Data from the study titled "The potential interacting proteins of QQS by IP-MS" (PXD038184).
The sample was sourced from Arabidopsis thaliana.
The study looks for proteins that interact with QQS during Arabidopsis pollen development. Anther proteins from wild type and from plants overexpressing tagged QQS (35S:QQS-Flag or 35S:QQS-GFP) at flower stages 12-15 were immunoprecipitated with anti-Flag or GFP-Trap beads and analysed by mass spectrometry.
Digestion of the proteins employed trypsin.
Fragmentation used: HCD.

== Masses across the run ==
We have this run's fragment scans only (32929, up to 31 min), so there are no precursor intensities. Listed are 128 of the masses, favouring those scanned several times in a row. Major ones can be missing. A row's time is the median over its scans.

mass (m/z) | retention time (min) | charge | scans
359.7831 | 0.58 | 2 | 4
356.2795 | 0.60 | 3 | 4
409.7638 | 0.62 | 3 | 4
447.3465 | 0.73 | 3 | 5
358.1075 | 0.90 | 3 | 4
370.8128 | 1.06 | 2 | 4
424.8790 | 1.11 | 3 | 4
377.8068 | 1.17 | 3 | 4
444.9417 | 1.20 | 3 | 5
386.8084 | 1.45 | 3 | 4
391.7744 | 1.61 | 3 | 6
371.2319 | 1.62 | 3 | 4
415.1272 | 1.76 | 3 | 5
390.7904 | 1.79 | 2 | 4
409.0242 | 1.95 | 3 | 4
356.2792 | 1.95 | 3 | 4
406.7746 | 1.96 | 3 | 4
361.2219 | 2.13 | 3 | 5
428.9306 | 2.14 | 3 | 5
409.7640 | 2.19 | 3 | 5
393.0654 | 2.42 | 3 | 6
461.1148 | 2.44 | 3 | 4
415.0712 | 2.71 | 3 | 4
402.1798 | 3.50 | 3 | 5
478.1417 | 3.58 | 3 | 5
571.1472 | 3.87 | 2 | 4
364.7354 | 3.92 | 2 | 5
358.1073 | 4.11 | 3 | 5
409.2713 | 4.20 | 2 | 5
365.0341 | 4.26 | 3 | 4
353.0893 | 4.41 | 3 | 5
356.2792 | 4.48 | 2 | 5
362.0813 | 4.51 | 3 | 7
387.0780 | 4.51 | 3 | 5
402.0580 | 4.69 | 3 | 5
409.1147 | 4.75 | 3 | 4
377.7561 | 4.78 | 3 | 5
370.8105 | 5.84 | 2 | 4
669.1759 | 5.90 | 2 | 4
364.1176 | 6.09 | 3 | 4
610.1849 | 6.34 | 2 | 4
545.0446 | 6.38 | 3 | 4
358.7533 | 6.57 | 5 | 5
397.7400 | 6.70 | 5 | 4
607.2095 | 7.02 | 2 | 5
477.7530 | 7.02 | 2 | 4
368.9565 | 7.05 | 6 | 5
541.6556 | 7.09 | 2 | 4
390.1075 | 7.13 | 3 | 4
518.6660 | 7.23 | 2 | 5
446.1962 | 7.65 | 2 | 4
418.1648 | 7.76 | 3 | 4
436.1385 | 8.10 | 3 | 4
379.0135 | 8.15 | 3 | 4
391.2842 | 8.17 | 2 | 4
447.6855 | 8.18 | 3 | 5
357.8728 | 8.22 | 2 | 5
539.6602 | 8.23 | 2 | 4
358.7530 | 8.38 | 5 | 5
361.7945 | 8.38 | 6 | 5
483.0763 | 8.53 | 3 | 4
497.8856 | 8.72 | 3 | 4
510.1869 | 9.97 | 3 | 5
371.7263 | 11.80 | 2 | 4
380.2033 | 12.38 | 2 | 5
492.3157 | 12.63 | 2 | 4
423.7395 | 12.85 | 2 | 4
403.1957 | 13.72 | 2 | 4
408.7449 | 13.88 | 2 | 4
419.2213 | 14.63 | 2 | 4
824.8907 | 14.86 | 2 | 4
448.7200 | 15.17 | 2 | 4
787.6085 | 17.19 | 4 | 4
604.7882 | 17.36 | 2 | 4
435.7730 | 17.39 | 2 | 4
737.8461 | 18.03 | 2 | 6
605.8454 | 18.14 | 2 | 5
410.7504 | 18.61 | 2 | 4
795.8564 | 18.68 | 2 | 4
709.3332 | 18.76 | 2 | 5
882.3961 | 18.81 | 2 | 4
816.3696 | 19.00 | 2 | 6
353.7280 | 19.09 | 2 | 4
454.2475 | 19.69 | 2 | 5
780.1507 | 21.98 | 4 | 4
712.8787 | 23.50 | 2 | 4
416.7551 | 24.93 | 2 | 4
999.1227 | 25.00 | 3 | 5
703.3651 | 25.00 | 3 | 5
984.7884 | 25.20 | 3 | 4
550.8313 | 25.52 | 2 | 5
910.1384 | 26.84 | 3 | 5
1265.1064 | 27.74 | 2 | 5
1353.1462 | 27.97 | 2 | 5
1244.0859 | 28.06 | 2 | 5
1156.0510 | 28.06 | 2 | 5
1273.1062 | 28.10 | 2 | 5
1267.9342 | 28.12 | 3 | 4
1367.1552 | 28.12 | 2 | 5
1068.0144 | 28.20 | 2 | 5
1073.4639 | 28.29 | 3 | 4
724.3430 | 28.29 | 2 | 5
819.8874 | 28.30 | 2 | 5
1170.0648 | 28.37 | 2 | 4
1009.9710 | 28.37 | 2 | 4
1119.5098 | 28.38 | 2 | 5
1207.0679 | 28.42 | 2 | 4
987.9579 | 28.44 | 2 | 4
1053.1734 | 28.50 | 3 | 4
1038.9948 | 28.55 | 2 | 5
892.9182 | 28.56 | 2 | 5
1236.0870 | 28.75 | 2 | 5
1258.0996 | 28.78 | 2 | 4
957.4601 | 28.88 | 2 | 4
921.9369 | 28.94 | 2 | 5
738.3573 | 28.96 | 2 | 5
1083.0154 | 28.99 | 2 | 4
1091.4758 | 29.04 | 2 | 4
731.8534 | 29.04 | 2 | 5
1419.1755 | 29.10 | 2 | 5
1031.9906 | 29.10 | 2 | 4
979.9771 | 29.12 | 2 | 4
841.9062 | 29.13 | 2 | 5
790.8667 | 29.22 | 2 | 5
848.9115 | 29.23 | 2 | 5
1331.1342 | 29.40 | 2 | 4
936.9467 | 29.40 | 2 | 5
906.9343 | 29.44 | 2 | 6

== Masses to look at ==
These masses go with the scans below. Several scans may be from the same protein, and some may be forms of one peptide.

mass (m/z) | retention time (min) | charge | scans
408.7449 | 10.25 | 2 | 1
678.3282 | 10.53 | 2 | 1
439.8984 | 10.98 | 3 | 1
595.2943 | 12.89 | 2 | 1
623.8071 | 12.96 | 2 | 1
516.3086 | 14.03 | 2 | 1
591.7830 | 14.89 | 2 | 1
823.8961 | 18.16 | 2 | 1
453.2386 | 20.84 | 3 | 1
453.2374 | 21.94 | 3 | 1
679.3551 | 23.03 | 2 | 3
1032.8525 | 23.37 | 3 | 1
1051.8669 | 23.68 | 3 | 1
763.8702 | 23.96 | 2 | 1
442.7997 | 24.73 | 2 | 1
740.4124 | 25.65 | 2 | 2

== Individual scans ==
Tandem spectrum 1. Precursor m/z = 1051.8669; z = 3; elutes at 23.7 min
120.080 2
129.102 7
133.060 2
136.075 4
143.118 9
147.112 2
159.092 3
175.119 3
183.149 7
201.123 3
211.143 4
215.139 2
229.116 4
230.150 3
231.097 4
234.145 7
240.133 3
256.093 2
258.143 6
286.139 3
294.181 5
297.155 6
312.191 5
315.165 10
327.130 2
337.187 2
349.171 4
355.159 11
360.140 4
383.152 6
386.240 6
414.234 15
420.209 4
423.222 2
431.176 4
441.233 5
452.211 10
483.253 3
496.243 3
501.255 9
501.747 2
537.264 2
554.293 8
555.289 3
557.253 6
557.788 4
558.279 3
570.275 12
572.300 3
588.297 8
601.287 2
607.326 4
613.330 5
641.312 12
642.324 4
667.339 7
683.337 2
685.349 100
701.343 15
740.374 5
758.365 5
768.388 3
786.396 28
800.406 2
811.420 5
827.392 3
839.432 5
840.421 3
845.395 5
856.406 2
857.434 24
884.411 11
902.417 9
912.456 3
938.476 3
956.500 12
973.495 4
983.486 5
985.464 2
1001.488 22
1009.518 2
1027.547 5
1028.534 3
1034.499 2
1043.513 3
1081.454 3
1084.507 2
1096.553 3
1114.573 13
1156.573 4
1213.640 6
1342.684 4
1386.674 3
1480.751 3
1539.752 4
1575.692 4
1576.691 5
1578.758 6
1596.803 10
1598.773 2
Peptide: (+57.02)-ISGVSAEGSGVIVEGSAPITEEAVATPPAADSK, probability 70%
Protein: Elongation factor 1-delta 1 (At1g30230, P48006), if the peptide is right
Matched peaks: 685.349: y7; 786.396: y8; 857.434: y9; 1001.488: b11; 414.234: b4; 701.343: b7; 1114.573: b12; 641.312: int. PITEEA; 956.500: y10; 570.275: y12-NH3^2; 355.159: int. PAAD; 884.411: b10-H2O; 1596.803: y16; 315.165: b3; 452.211: int. PPAAD; 143.118: a1; 902.417: b10; 554.293: b6-H2O; 588.297: y6; 183.149: int. PI-CO; 667.339: y7-H2O; 129.102: y1-H2O; 234.145: y2; 297.155: b3-H2O; 258.143: b2; 1213.640: b13; 386.240: a4; 294.181: int. PIT-H2O; 441.233: int. PITE; 839.432: y9-H2O; 983.486: b11-H2O; 845.395: b9; 758.365: b8; 312.191: int. PIT; 1027.547: y11; 211.143: int. PI; 420.209: y4; 1342.684: b14; 349.171: y3; 229.116: int. VE; 973.495: a11; 360.140: int. TEE; 1539.752: b17-H2O; 1156.573: y12; 231.097: int. TE; 431.176: int. TEEA; 483.253: b5-H2O; 240.133: b2-H2O; 286.139: y6-NH3^2; 1386.674: y14; 572.300: b6; 230.150: a2; 827.392: b9-H2O; 768.388: y8-H2O; 1096.553: b12-H2O; 201.123: int. VE-CO; 337.187: int. PPAA; 147.112: y1; 1009.518: y11-H2O; 215.139: int. IT; 683.337: b7-H2O

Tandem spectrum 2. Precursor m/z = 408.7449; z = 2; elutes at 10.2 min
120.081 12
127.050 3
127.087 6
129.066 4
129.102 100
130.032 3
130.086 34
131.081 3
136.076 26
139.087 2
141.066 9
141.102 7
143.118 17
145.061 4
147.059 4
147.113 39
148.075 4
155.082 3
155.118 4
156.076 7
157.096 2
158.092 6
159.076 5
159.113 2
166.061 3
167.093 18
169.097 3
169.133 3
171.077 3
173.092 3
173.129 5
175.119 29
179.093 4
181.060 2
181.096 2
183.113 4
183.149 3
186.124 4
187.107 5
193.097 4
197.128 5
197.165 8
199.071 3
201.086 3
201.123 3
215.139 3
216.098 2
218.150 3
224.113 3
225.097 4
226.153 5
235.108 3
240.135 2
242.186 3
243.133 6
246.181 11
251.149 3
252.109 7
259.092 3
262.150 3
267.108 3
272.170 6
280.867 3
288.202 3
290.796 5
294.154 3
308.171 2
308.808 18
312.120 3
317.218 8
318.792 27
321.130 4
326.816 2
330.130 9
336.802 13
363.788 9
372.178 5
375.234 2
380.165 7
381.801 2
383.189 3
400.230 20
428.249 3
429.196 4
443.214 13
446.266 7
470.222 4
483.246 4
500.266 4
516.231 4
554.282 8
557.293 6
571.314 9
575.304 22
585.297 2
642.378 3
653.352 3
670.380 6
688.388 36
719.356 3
Peptide: KLEEAVK, probability 99%
Protein: Elongation factor 1-delta 1 (At1g30230, P48006) (or a close relative)
Matched peaks: 129.102: y1-H2O; 147.113: y1; 688.388: y6; 130.086: y1-NH3; 575.304: y5; 400.230: parent-NH3^2; 443.214: int. LEEA; 246.181: y2; 571.314: b5; 330.130: int. EEA; 554.282: b5-NH3; 317.218: y3; 446.266: y4; 557.293: y5-H2O; 670.380: b6; 372.178: int. LEE; 483.246: b4-NH3; 500.266: b4; 429.196: int. EEAV; 312.120: int. EEA-H2O; 642.378: a6; 428.249: y4-H2O; 242.186: b2; 653.352: b6-NH3

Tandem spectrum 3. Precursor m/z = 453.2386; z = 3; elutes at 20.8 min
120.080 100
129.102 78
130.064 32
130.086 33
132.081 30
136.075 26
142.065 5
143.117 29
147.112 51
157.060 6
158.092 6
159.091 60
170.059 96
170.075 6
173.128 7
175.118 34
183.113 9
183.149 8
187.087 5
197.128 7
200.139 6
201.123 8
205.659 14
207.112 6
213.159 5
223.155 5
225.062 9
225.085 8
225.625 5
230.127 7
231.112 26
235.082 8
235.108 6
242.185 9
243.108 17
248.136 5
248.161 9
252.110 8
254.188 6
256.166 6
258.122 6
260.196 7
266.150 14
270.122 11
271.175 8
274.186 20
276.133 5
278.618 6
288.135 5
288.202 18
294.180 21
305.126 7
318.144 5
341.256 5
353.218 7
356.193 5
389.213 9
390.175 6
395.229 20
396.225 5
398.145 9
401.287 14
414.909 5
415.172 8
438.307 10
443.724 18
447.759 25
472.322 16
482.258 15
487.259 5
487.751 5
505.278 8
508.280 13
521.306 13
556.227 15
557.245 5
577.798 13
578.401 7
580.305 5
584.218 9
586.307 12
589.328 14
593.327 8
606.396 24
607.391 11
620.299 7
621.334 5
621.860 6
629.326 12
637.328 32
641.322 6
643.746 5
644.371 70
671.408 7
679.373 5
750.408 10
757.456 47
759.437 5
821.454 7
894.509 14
Peptide: WYNHID(+57.02)ALLR, probability 75%
Protein: Elongation factor 1-delta 1 (At1g30230, P48006), if the peptide is right
Matched peaks: 644.371: y5; 159.091: immonium W; 757.456: y6; 175.118: y1; 136.075: immonium Y; 447.759: y7^2; 288.202: y2; 472.322: y4; 894.509: y7; 401.287: y3; 577.798: y9-NH3^2; 586.307: y9^2; 584.218: b4-NH3; 415.172: int. YNH; 271.175: y2-NH3; 158.092: y1-NH3

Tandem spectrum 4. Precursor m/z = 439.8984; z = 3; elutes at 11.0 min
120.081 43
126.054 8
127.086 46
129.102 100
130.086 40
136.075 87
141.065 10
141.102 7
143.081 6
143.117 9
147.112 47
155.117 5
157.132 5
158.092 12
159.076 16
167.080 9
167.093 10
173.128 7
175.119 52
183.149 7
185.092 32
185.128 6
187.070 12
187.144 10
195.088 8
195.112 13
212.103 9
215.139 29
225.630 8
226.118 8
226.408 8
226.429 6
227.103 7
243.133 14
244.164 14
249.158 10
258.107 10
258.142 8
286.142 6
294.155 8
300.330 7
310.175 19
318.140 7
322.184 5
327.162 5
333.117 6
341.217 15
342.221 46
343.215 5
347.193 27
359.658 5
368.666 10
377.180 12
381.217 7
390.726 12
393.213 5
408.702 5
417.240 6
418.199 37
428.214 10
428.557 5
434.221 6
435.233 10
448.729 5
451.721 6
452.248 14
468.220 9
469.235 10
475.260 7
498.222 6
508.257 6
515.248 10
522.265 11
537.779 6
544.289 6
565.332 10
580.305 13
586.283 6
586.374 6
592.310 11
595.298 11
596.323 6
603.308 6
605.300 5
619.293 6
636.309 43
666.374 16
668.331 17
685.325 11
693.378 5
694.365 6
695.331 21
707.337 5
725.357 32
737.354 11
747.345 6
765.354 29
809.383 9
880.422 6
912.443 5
Peptide: KDAAEHTLAAYK, probability 99%
Protein: 14-3-3-like protein GF14 omega (GRF2, Q01525)
Matched peaks: 129.102: y1-H2O; 136.075: immonium Y; 147.112: y1; 130.086: y1-NH3; 185.092: b4-NH3^2; 310.175: y2; 666.374: y6; 452.248: y4; 377.180: b7^2; 595.298: y11^2; 469.235: b9^2; 565.332: y5; 258.107: int. DAA; 368.666: b7-NH3^2; 515.248: b5; 226.118: b2-H2O; 318.140: b6-NH3^2; 227.103: b2-NH3; 381.217: y3; 498.222: b5-NH3; 434.221: parent-NH3^3; 537.779: y10^2; 586.283: b11^2; 393.213: y7-H2O^2

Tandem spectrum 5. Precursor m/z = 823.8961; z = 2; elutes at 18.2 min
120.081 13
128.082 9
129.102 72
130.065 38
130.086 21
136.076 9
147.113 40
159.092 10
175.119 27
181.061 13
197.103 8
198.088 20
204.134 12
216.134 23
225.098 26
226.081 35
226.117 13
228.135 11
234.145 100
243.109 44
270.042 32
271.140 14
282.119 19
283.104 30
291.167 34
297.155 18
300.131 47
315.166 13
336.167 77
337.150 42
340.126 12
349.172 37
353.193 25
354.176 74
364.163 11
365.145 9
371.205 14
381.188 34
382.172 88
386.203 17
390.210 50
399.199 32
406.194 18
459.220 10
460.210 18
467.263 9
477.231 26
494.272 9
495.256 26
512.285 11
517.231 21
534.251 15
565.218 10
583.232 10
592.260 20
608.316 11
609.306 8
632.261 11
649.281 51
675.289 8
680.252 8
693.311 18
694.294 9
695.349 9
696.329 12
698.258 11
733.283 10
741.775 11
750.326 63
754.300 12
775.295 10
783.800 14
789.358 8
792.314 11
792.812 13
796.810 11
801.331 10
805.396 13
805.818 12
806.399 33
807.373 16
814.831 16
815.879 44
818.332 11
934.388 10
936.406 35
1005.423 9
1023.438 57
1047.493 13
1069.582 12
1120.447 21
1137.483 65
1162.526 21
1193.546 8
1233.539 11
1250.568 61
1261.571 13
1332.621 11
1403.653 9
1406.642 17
Peptide: (+57.02)-VSAAVDGDELTVEER, probability 30%
Protein: 14-3-3-like protein GF14 omega (GRF2, Q01525), if the peptide is right
Matched peaks: 129.102: a1; 175.119: y1; 216.134: a2; 1162.526: y10; 297.155: b3-H2O; 386.203: b4; 315.166: b3; 1261.571: y11; 1047.493: y9; 226.117: b2-H2O; 1332.621: y12; 467.263: b5-H2O; 1403.653: y13

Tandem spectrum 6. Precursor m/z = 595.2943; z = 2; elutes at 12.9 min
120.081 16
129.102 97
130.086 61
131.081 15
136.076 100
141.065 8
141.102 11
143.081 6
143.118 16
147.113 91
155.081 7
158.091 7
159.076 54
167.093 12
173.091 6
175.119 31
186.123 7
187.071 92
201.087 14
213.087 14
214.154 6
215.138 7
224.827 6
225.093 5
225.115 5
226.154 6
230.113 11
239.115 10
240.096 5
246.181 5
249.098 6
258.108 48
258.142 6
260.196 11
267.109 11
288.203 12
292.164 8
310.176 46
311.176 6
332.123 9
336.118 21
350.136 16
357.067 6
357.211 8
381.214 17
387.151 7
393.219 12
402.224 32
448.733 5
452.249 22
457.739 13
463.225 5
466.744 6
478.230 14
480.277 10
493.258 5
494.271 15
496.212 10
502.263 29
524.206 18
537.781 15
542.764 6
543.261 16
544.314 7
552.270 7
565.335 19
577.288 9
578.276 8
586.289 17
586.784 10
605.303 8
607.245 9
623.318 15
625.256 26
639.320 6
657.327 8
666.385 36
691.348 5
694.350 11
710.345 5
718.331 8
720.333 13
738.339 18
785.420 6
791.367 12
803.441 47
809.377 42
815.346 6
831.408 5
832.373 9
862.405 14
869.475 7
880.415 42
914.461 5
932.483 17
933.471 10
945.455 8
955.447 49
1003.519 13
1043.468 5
Relative to scan 4, the neutral mass is about 128.10 Da lighter. The peaks in common include scan 4's y1, y2, y3, y4, y5, y6 and y10^2. Shifted by that mass: that scan's b5 to 387.151 (b4 here).
Peptide: DAAEHTLAAYK, probability 99%
Protein: 14-3-3-like protein GF14 omega (GRF2, Q01525)
Matched peaks: 136.076: immonium Y; 129.102: y1-H2O; 187.071: b2; 147.113: y1; 130.086: y1-NH3; 159.076: a2; 258.108: b3; 803.441: y7; 310.176: y2; 809.377: b8; 880.415: b9; 666.385: y6; 402.224: y7^2; 502.263: y9^2; 625.256: b6; 452.249: y4; 565.335: y5; 738.339: b7; 524.206: b5; 381.214: y3; 586.289: parent-H2O^2; 932.483: y8; 537.781: y10^2; 201.087: int. AE; 862.405: b9-H2O; 1003.519: y9; 720.333: b7-H2O; 457.739: y8-H2O^2; 393.219: y7-H2O^2; 791.367: b8-H2O; 230.113: a3; 267.109: int. EH; 496.212: a5; 239.115: int. HT; 586.784: parent-NH3^2; 607.245: b6-H2O; 292.164: y2-H2O; 357.211: int. TLAA; 387.151: b4; 215.138: int. TL; 173.091: int. AE-CO; 249.098: int. EH-H2O; 466.744: y8^2; 143.081: int. AA; 1043.468: b10; 240.096: b3-H2O; 493.258: y9-H2O^2; 710.345: a7

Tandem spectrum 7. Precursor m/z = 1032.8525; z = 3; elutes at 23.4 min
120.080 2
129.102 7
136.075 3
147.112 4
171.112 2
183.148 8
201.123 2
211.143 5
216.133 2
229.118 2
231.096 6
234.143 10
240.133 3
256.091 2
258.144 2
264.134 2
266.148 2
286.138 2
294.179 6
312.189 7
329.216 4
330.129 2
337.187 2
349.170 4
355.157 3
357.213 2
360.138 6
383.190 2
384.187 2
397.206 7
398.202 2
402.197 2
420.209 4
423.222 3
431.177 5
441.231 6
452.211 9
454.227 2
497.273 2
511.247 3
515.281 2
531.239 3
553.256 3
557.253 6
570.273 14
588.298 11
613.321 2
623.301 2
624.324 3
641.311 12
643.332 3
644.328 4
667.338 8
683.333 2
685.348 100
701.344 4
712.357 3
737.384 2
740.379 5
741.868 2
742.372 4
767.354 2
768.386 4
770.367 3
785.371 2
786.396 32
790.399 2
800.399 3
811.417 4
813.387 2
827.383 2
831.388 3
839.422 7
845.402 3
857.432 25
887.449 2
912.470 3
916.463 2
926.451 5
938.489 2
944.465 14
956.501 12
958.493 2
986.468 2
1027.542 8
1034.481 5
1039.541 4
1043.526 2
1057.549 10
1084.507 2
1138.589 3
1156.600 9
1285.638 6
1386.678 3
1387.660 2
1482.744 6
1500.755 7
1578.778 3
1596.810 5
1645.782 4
Peptide: ISGVSAEGSGVIVEGSAPITEEAVATPPAADSK, probability 99%
Protein: Elongation factor 1-delta 1 (At1g30230, P48006)
Matched peaks: 685.348: y7; 786.396: y8; 857.432: y9; 944.465: b11; 570.273: int. PITEE; 956.501: y10; 641.311: int. PITEEA; 588.298: y6; 234.143: y2; 1057.549: b12; 452.211: int. PPAAD; 1027.542: y11; 183.148: int. PI-CO; 667.338: y7-H2O; 129.102: y1-H2O; 839.422: y9-H2O; 1500.755: b17; 312.189: int. PIT; 231.096: int. TE; 1482.744: b17-H2O; 441.231: int. PITE; 294.179: int. PIT-H2O; 360.138: int. TEE; 1596.810: y16; 926.451: b11-H2O; 431.177: int. TEEA; 211.143: int. PI; 329.216: a4; 420.209: y4; 644.328: b7; 1039.541: b12-H2O; 349.170: y3; 147.112: y1; 768.386: y8-H2O; 701.344: b8; 355.157: int. PAAD; 1386.678: y14; 845.402: b10; 240.133: b3-H2O; 770.367: b9-H2O; 938.489: y10-H2O; 515.281: b6; 337.187: int. PPAA; 683.333: b8-H2O; 201.123: b2; 216.133: y2-H2O; 741.868: y15-NH3^2; 790.399: y16-NH3^2; 357.213: b4; 330.129: int. EEA; 827.383: b10-H2O; 497.273: b6-H2O; 258.144: b3; 402.197: y4-H2O; 229.118: int. VE; 286.138: y6-NH3^2; 266.148: int. PPA; 171.112: int. AV

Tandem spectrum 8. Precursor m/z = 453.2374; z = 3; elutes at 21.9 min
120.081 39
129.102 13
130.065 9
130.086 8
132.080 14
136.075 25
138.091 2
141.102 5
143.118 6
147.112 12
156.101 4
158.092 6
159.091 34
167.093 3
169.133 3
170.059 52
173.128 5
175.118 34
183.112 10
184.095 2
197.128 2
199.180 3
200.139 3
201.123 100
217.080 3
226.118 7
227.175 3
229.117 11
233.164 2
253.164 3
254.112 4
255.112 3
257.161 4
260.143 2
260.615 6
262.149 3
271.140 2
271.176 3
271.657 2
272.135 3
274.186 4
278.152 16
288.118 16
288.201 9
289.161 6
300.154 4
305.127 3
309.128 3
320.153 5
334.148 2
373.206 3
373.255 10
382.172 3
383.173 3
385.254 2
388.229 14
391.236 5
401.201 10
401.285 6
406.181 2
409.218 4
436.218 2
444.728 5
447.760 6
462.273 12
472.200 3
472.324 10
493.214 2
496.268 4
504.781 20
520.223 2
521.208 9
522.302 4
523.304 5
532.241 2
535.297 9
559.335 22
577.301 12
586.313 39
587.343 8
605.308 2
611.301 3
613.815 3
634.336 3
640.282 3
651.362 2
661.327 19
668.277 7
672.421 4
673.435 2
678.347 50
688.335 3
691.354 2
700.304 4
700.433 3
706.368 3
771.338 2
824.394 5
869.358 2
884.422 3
Peptide: WYNH(+57.02)IDALLR, probability 75%
Protein: Elongation factor 1-delta 1 (At1g30230, P48006), if the peptide is right
Matched peaks: 586.313: y9^2; 175.118: y1; 159.091: immonium W; 136.075: immonium Y; 504.781: y8^2; 577.301: y9-H2O^2; 472.324: y4; 288.201: y2; 587.343: y5; 158.092: y1-NH3; 447.760: y7^2; 401.285: y3; 496.268: y8-NH3^2; 300.154: int. IDA; 271.176: y2-NH3; 700.433: y6; 869.358: b6-NH3

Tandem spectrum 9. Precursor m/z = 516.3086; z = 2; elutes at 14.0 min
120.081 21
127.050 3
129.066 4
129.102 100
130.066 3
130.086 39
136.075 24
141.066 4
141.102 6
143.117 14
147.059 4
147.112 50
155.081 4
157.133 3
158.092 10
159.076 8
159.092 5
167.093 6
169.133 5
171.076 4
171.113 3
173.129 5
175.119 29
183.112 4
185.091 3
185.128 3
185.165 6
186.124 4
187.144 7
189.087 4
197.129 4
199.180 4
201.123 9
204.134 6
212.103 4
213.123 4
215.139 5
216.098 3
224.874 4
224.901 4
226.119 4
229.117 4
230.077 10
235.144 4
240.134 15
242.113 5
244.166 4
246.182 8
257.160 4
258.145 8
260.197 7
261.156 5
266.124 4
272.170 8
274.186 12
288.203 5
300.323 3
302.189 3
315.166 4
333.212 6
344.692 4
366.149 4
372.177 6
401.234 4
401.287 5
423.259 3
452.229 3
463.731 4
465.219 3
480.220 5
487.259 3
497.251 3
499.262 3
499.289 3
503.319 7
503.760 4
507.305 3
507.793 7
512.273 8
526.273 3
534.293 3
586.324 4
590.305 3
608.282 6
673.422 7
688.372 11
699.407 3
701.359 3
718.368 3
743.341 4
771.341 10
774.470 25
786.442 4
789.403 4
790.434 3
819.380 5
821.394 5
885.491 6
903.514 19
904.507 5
Peptide: KETGLGLSVK, probability 99%
Protein: Proline--tRNA ligase, cytoplasmic (At3g62120, Q9M1R2)
Matched peaks: 129.102: y1-H2O; 147.112: y1; 130.086: y1-NH3; 774.470: y8; 903.514: y9; 240.134: b2-H2O; 246.182: y2; 512.273: b5-NH3; 258.145: b2; 507.793: parent-NH3^2; 673.422: y7; 503.319: y5; 333.212: y3; 885.491: b9; 786.442: b8; 586.324: b6; 699.407: b7; 507.305: parent-H2O^2

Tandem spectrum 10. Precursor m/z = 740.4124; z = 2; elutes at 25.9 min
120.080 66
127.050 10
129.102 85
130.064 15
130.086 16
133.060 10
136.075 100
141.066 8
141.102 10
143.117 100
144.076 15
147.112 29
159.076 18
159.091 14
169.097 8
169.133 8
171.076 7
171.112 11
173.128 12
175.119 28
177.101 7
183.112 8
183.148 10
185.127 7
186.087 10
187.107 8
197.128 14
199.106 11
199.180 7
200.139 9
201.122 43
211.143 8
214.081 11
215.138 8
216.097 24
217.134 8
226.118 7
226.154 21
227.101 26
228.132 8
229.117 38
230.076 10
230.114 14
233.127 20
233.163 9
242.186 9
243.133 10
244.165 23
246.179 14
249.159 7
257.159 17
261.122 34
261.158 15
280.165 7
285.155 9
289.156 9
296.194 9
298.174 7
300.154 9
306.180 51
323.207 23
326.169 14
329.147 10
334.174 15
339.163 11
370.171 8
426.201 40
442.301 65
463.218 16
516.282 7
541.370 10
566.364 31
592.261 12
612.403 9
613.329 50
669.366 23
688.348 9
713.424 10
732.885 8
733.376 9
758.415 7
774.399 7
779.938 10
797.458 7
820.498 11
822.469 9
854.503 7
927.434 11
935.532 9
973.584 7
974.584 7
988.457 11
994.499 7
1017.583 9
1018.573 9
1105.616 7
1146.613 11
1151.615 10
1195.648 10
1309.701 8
Peptide: (+57.02)-IYEEYLAVPVVK, probability 90%
Protein: Proline--tRNA ligase, cytoplasmic (At3g62120, Q9M1R2)
Matched peaks: 143.117: a1; 136.075: immonium Y; 129.102: y1-H2O; 442.301: y4; 306.180: a2; 147.112: y1; 130.086: y1-NH3; 463.218: b3; 334.174: b2; 246.179: y2; 592.261: b4; 171.112: b1; 541.370: y5; 612.403: y6; 1017.583: y9; 296.194: int. VPV; 1309.701: y11

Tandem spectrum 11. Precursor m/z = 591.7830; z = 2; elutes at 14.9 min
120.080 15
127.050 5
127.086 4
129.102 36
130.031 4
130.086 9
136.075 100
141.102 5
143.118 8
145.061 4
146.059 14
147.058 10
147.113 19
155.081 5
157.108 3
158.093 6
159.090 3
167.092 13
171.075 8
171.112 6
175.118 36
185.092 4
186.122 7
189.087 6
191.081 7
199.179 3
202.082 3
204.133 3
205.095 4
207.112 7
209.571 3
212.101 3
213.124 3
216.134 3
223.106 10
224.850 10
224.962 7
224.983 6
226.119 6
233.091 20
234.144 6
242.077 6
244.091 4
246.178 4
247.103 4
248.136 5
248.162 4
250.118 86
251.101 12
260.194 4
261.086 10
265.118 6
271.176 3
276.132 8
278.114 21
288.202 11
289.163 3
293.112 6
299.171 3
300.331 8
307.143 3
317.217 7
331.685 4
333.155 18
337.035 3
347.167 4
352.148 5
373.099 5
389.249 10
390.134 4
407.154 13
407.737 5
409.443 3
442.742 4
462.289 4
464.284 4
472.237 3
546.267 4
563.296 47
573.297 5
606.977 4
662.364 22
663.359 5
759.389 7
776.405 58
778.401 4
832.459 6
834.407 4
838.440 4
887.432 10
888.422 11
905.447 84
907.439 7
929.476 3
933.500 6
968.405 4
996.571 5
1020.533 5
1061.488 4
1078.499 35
Peptide: NYENVC(+71.04)TLR, probability 90%
Protein: Bifunctional dTDP-4-dehydrorhamnose 3,5-epimerase/dTDP-4-dehydrorhamnose reductase (NRS/ER, Q9LQ04)
Matched peaks: 136.075: immonium Y; 250.118: a2; 905.447: y7; 776.405: y6; 563.296: y4; 175.118: y1; 662.364: y5; 278.114: b2; 407.154: b3; 288.202: y2; 888.422: y7-NH3; 389.249: y3; 887.432: y7-H2O; 261.086: b2-NH3; 265.118: int. YE-CO; 293.112: int. YE; 158.093: y1-NH3; 546.267: y4-NH3; 244.091: int. EN; 331.685: y5^2; 271.176: y2-NH3; 157.108: y1-H2O

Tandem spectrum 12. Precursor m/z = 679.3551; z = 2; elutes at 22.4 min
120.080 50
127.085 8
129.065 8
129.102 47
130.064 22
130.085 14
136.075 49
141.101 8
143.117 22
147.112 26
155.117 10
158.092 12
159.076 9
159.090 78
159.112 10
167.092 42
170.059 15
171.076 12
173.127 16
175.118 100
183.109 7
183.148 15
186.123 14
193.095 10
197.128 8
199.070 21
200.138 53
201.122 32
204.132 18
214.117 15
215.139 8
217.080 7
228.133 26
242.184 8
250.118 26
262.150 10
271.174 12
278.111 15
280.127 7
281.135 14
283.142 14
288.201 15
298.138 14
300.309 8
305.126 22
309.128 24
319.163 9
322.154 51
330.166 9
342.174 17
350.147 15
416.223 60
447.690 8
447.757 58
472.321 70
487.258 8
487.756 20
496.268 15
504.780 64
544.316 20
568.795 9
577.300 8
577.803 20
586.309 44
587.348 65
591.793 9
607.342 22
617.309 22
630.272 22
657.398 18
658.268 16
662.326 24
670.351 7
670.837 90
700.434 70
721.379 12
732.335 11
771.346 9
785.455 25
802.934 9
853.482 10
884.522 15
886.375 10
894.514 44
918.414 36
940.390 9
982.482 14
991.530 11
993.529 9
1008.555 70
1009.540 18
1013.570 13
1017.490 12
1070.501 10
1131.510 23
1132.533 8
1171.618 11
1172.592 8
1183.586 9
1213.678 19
Peptide: WYNH(+57.02)IDALLR, probability 90%
Protein: Elongation factor 1-delta 1 (At1g30230, P48006)
Matched peaks: 175.118: y1; 670.837: parent-NH3^2; 159.090: immonium W; 472.321: y4; 1008.555: y8; 700.434: y6; 587.348: y5; 504.780: y8^2; 447.757: y7^2; 322.154: a2; 136.075: immonium Y; 586.309: y9^2; 894.514: y7; 250.118: int. YN-CO; 309.128: int. NH(+57.02); 630.272: a4; 577.803: y9-NH3^2; 658.268: b4; 350.147: b2; 496.268: y8-NH3^2; 278.111: int. YN; 288.201: y2; 281.135: int. NH(+57.02)-CO; 158.092: y1-NH3; 271.174: y2-NH3; 1171.618: y9; 991.530: y8-NH3; 1070.501: b8; 886.375: b6; 1183.586: b9; 940.390: b7-NH3; 771.346: b5; 577.300: y9-H2O^2; 670.351: parent-H2O^2

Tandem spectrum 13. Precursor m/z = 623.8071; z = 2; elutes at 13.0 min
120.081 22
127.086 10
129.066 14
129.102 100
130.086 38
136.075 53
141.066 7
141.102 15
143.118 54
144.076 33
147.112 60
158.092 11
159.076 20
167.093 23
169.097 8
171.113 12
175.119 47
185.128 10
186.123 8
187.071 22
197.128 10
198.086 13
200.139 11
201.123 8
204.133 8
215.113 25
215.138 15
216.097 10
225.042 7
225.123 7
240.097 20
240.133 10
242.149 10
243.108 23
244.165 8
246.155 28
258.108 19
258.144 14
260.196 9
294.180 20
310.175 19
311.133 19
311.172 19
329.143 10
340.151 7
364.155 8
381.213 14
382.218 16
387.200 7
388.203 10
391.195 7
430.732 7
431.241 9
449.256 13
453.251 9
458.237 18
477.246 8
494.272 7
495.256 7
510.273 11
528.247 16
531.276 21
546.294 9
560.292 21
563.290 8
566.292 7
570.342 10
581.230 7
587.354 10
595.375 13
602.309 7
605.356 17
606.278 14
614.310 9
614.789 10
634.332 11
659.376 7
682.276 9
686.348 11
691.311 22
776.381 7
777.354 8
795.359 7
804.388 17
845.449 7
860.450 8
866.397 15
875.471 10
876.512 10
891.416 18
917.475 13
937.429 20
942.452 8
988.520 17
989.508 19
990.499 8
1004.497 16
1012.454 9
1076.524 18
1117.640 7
Relative to scan 6, this peptide measures about 57.03 Da heavier. The peaks in common include scan 6's b2, b3, y1, y2 and y3. Moved by the same mass: that scan's b5 to 581.230, b6 to 682.276, b7 to 795.359, b8 to 866.397, b9 to 937.429.
Peptide: DAAEH(+57.02)TLAAYK, probability 75%
Protein: 14-3-3-like protein GF14 omega (GRF2, Q01525), if the peptide is right
Matched peaks: 129.102: y1-H2O; 147.112: y1; 136.075: immonium Y; 130.086: y1-NH3; 187.071: b2; 937.429: b9; 159.076: a2; 240.097: b3-H2O; 310.175: y2; 989.508: y8; 258.108: b3; 866.397: b8; 381.213: y3; 682.276: b6; 777.354: b7-H2O; 795.359: b7; 566.292: y10^2; 495.256: y8^2; 581.230: b5; 430.732: y7^2

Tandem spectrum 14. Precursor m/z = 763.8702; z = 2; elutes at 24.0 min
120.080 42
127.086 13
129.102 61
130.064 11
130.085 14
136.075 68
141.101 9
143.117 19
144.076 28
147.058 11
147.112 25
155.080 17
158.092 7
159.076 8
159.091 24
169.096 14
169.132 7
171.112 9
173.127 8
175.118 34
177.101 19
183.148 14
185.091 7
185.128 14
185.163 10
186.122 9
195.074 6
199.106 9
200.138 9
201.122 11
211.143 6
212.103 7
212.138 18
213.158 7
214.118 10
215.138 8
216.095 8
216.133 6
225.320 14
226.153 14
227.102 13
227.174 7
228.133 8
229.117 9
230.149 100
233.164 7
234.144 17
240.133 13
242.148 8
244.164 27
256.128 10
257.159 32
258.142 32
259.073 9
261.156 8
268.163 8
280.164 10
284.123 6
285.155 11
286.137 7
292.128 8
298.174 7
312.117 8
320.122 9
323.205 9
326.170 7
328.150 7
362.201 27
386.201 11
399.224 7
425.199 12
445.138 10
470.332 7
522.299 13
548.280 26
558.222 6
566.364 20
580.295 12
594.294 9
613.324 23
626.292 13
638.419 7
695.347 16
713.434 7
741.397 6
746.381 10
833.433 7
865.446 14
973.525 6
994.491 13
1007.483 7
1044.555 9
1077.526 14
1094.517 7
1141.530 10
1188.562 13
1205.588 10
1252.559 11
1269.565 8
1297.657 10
Peptide: (+57.02)-SIQM(+15.99)EGLFWGASK, probability 70%
Protein: Elongation factor 1-delta 1 (At1g30230, P48006) (or a close relative), if the peptide is right
Matched peaks: 230.149: a2; 129.102: y1-H2O; 120.080: immonium F; 258.142: b2; 362.201: y4; 548.280: y5; 147.112: y1; 159.091: immonium W; 234.144: y2; 695.347: y6; 1077.526: y10-CH4SO; 130.085: y1-NH3; 865.446: y8; 240.133: b2-H2O; 626.292: y11-H2O^2; 994.491: y9; 1252.559: y11-NH3; 386.201: b3; 1205.588: y11-CH4SO; 1141.530: y10; 216.095: int. GAS; 216.133: y2-H2O

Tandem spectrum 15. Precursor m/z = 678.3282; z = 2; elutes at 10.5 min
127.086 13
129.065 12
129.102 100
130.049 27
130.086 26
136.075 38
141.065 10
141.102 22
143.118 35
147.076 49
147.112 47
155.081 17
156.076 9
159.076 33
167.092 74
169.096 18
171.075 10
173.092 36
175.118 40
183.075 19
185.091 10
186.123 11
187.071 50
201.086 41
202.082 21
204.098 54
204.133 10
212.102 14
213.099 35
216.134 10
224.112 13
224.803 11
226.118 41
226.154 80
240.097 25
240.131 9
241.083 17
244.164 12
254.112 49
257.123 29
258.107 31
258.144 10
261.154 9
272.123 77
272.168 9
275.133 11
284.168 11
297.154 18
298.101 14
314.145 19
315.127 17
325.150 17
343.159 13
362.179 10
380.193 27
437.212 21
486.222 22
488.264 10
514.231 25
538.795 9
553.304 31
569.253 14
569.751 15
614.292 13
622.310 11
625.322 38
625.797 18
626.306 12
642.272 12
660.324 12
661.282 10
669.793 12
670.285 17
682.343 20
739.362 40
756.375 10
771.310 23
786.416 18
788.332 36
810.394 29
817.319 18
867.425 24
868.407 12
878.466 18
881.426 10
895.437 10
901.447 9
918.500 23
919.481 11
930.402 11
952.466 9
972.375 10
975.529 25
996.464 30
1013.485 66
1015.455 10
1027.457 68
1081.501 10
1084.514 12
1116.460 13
Peptide: EAAAPKPTE(+57.02)EQQ, probability 50%; EAAAPKPTEE(+57.02)QQ, probability 20%
Protein: 14-3-3-like protein GF14 omega (GRF2, Q01525), if the peptide is right
Matched peaks, taking the likeliest candidate: 272.123: b3; 1013.485: y8; 147.076: y1; 254.112: b3-H2O; 201.086: b2; 739.362: int. PKPTE(+57.02)E; 173.092: a2; 788.332: y6; 258.107: y2-NH3; 996.464: y8-NH3; 257.123: y2-H2O; 130.049: y1-NH3; 771.310: y6-NH3; 183.075: b2-H2O; 325.150: b4-H2O; 343.159: b4; 642.272: int. PTE(+57.02)EQ; 129.065: y1-H2O; 1084.514: y9; 275.133: y2; 1081.501: b10; 240.131: int. AAP; 952.466: b9

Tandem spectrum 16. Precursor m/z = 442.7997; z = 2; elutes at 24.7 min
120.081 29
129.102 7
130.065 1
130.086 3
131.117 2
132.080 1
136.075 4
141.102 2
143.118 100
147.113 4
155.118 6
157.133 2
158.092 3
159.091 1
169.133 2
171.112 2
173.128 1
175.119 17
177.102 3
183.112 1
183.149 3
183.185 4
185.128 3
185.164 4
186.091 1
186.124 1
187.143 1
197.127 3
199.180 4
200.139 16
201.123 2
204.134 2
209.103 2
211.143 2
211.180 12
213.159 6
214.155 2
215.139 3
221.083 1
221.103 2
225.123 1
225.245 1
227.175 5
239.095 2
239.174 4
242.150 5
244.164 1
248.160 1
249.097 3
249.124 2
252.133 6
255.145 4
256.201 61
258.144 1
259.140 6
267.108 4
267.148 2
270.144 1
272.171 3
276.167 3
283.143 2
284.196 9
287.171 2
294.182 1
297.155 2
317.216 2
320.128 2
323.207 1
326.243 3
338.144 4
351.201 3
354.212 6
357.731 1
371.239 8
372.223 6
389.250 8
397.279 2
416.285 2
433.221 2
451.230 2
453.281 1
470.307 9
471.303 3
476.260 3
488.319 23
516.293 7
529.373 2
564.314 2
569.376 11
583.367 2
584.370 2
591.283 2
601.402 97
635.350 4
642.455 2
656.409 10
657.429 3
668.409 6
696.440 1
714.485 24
Peptide: (+57.02)-LIIVLTR, probability 90%
Protein: Pyruvate kinase (At5g63680, Q0WN17)
Matched peaks: 143.118: a1; 601.402: y5; 256.201: a2; 714.485: y6; 488.319: y4; 175.119: y1; 284.196: b2; 470.307: y4-H2O; 371.239: y3-H2O; 389.250: y3; 259.140: y2-NH3; 372.223: y3-NH3; 213.159: int. IV; 227.175: int. II; 185.164: int. IV-CO; 199.180: int. II-CO; 326.243: int. IIV; 158.092: y1-NH3; 276.167: y2; 197.127: int. LT-H2O; 215.139: int. LT; 584.370: y5-NH3; 171.112: b1; 397.279: b3; 187.143: int. LT-CO

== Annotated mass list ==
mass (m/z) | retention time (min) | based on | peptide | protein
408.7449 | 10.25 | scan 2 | KLEEAVK | At1g30230 (or a close relative)
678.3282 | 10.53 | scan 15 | EAAAPKPTE(+57.02)EQQ (uncertain) | GRF2, if the peptide is right
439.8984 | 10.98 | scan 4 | KDAAEHTLAAYK | GRF2
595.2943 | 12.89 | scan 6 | DAAEHTLAAYK | GRF2
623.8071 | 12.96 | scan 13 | DAAEH(+57.02)TLAAYK (uncertain) | GRF2, if the peptide is right
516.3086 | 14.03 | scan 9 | KETGLGLSVK | At3g62120
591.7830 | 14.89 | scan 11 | NYENVC(+71.04)TLR | NRS/ER
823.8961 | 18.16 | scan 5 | (+57.02)-VSAAVDGDELTVEER (only a guess) | GRF2, if the peptide is right
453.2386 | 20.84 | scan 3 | WYNHID(+57.02)ALLR (uncertain) | At1g30230, if the peptide is right
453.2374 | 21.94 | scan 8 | WYNH(+57.02)IDALLR (uncertain) | At1g30230, if the peptide is right
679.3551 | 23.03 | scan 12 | WYNH(+57.02)IDALLR | At1g30230
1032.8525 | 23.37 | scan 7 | ISGVSAEGSGVIVEGSAPITEEAVATPPAADSK | At1g30230
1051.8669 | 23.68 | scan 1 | (+57.02)-ISGVSAEGSGVIVEGSAPITEEAVATPPAADSK (uncertain) | At1g30230, if the peptide is right
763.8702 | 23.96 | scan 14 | (+57.02)-SIQM(+15.99)EGLFWGASK (uncertain) | At1g30230 (or a close relative), if the peptide is right
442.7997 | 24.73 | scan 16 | (+57.02)-LIIVLTR | Pyruvate kinase (Q0WN17)
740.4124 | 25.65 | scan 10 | (+57.02)-IYEEYLAVPVVK | At3g62120

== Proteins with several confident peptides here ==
- Scans 2, 7 and 12: 3 peptides of Elongation factor 1-delta 1 (At1g30230, P48006). These scans cover residues 56-98 and 160-166 of its 231 residues. 1 of the peptides could also come from a close relative. Scans 1, 3, 8 and 14 may belong here too.
- Scans 4 and 6: 2 peptides of 14-3-3-like protein GF14 omega (GRF2, Q01525). These scans cover residues 145-156 of its 259 residues. Scans 5, 13 and 15 may belong here too.
- Scans 9 and 10: 2 peptides of Proline--tRNA ligase, cytoplasmic (At3g62120, Q9M1R2). These scans cover residues 44-53 and 229-240 of its 530 residues.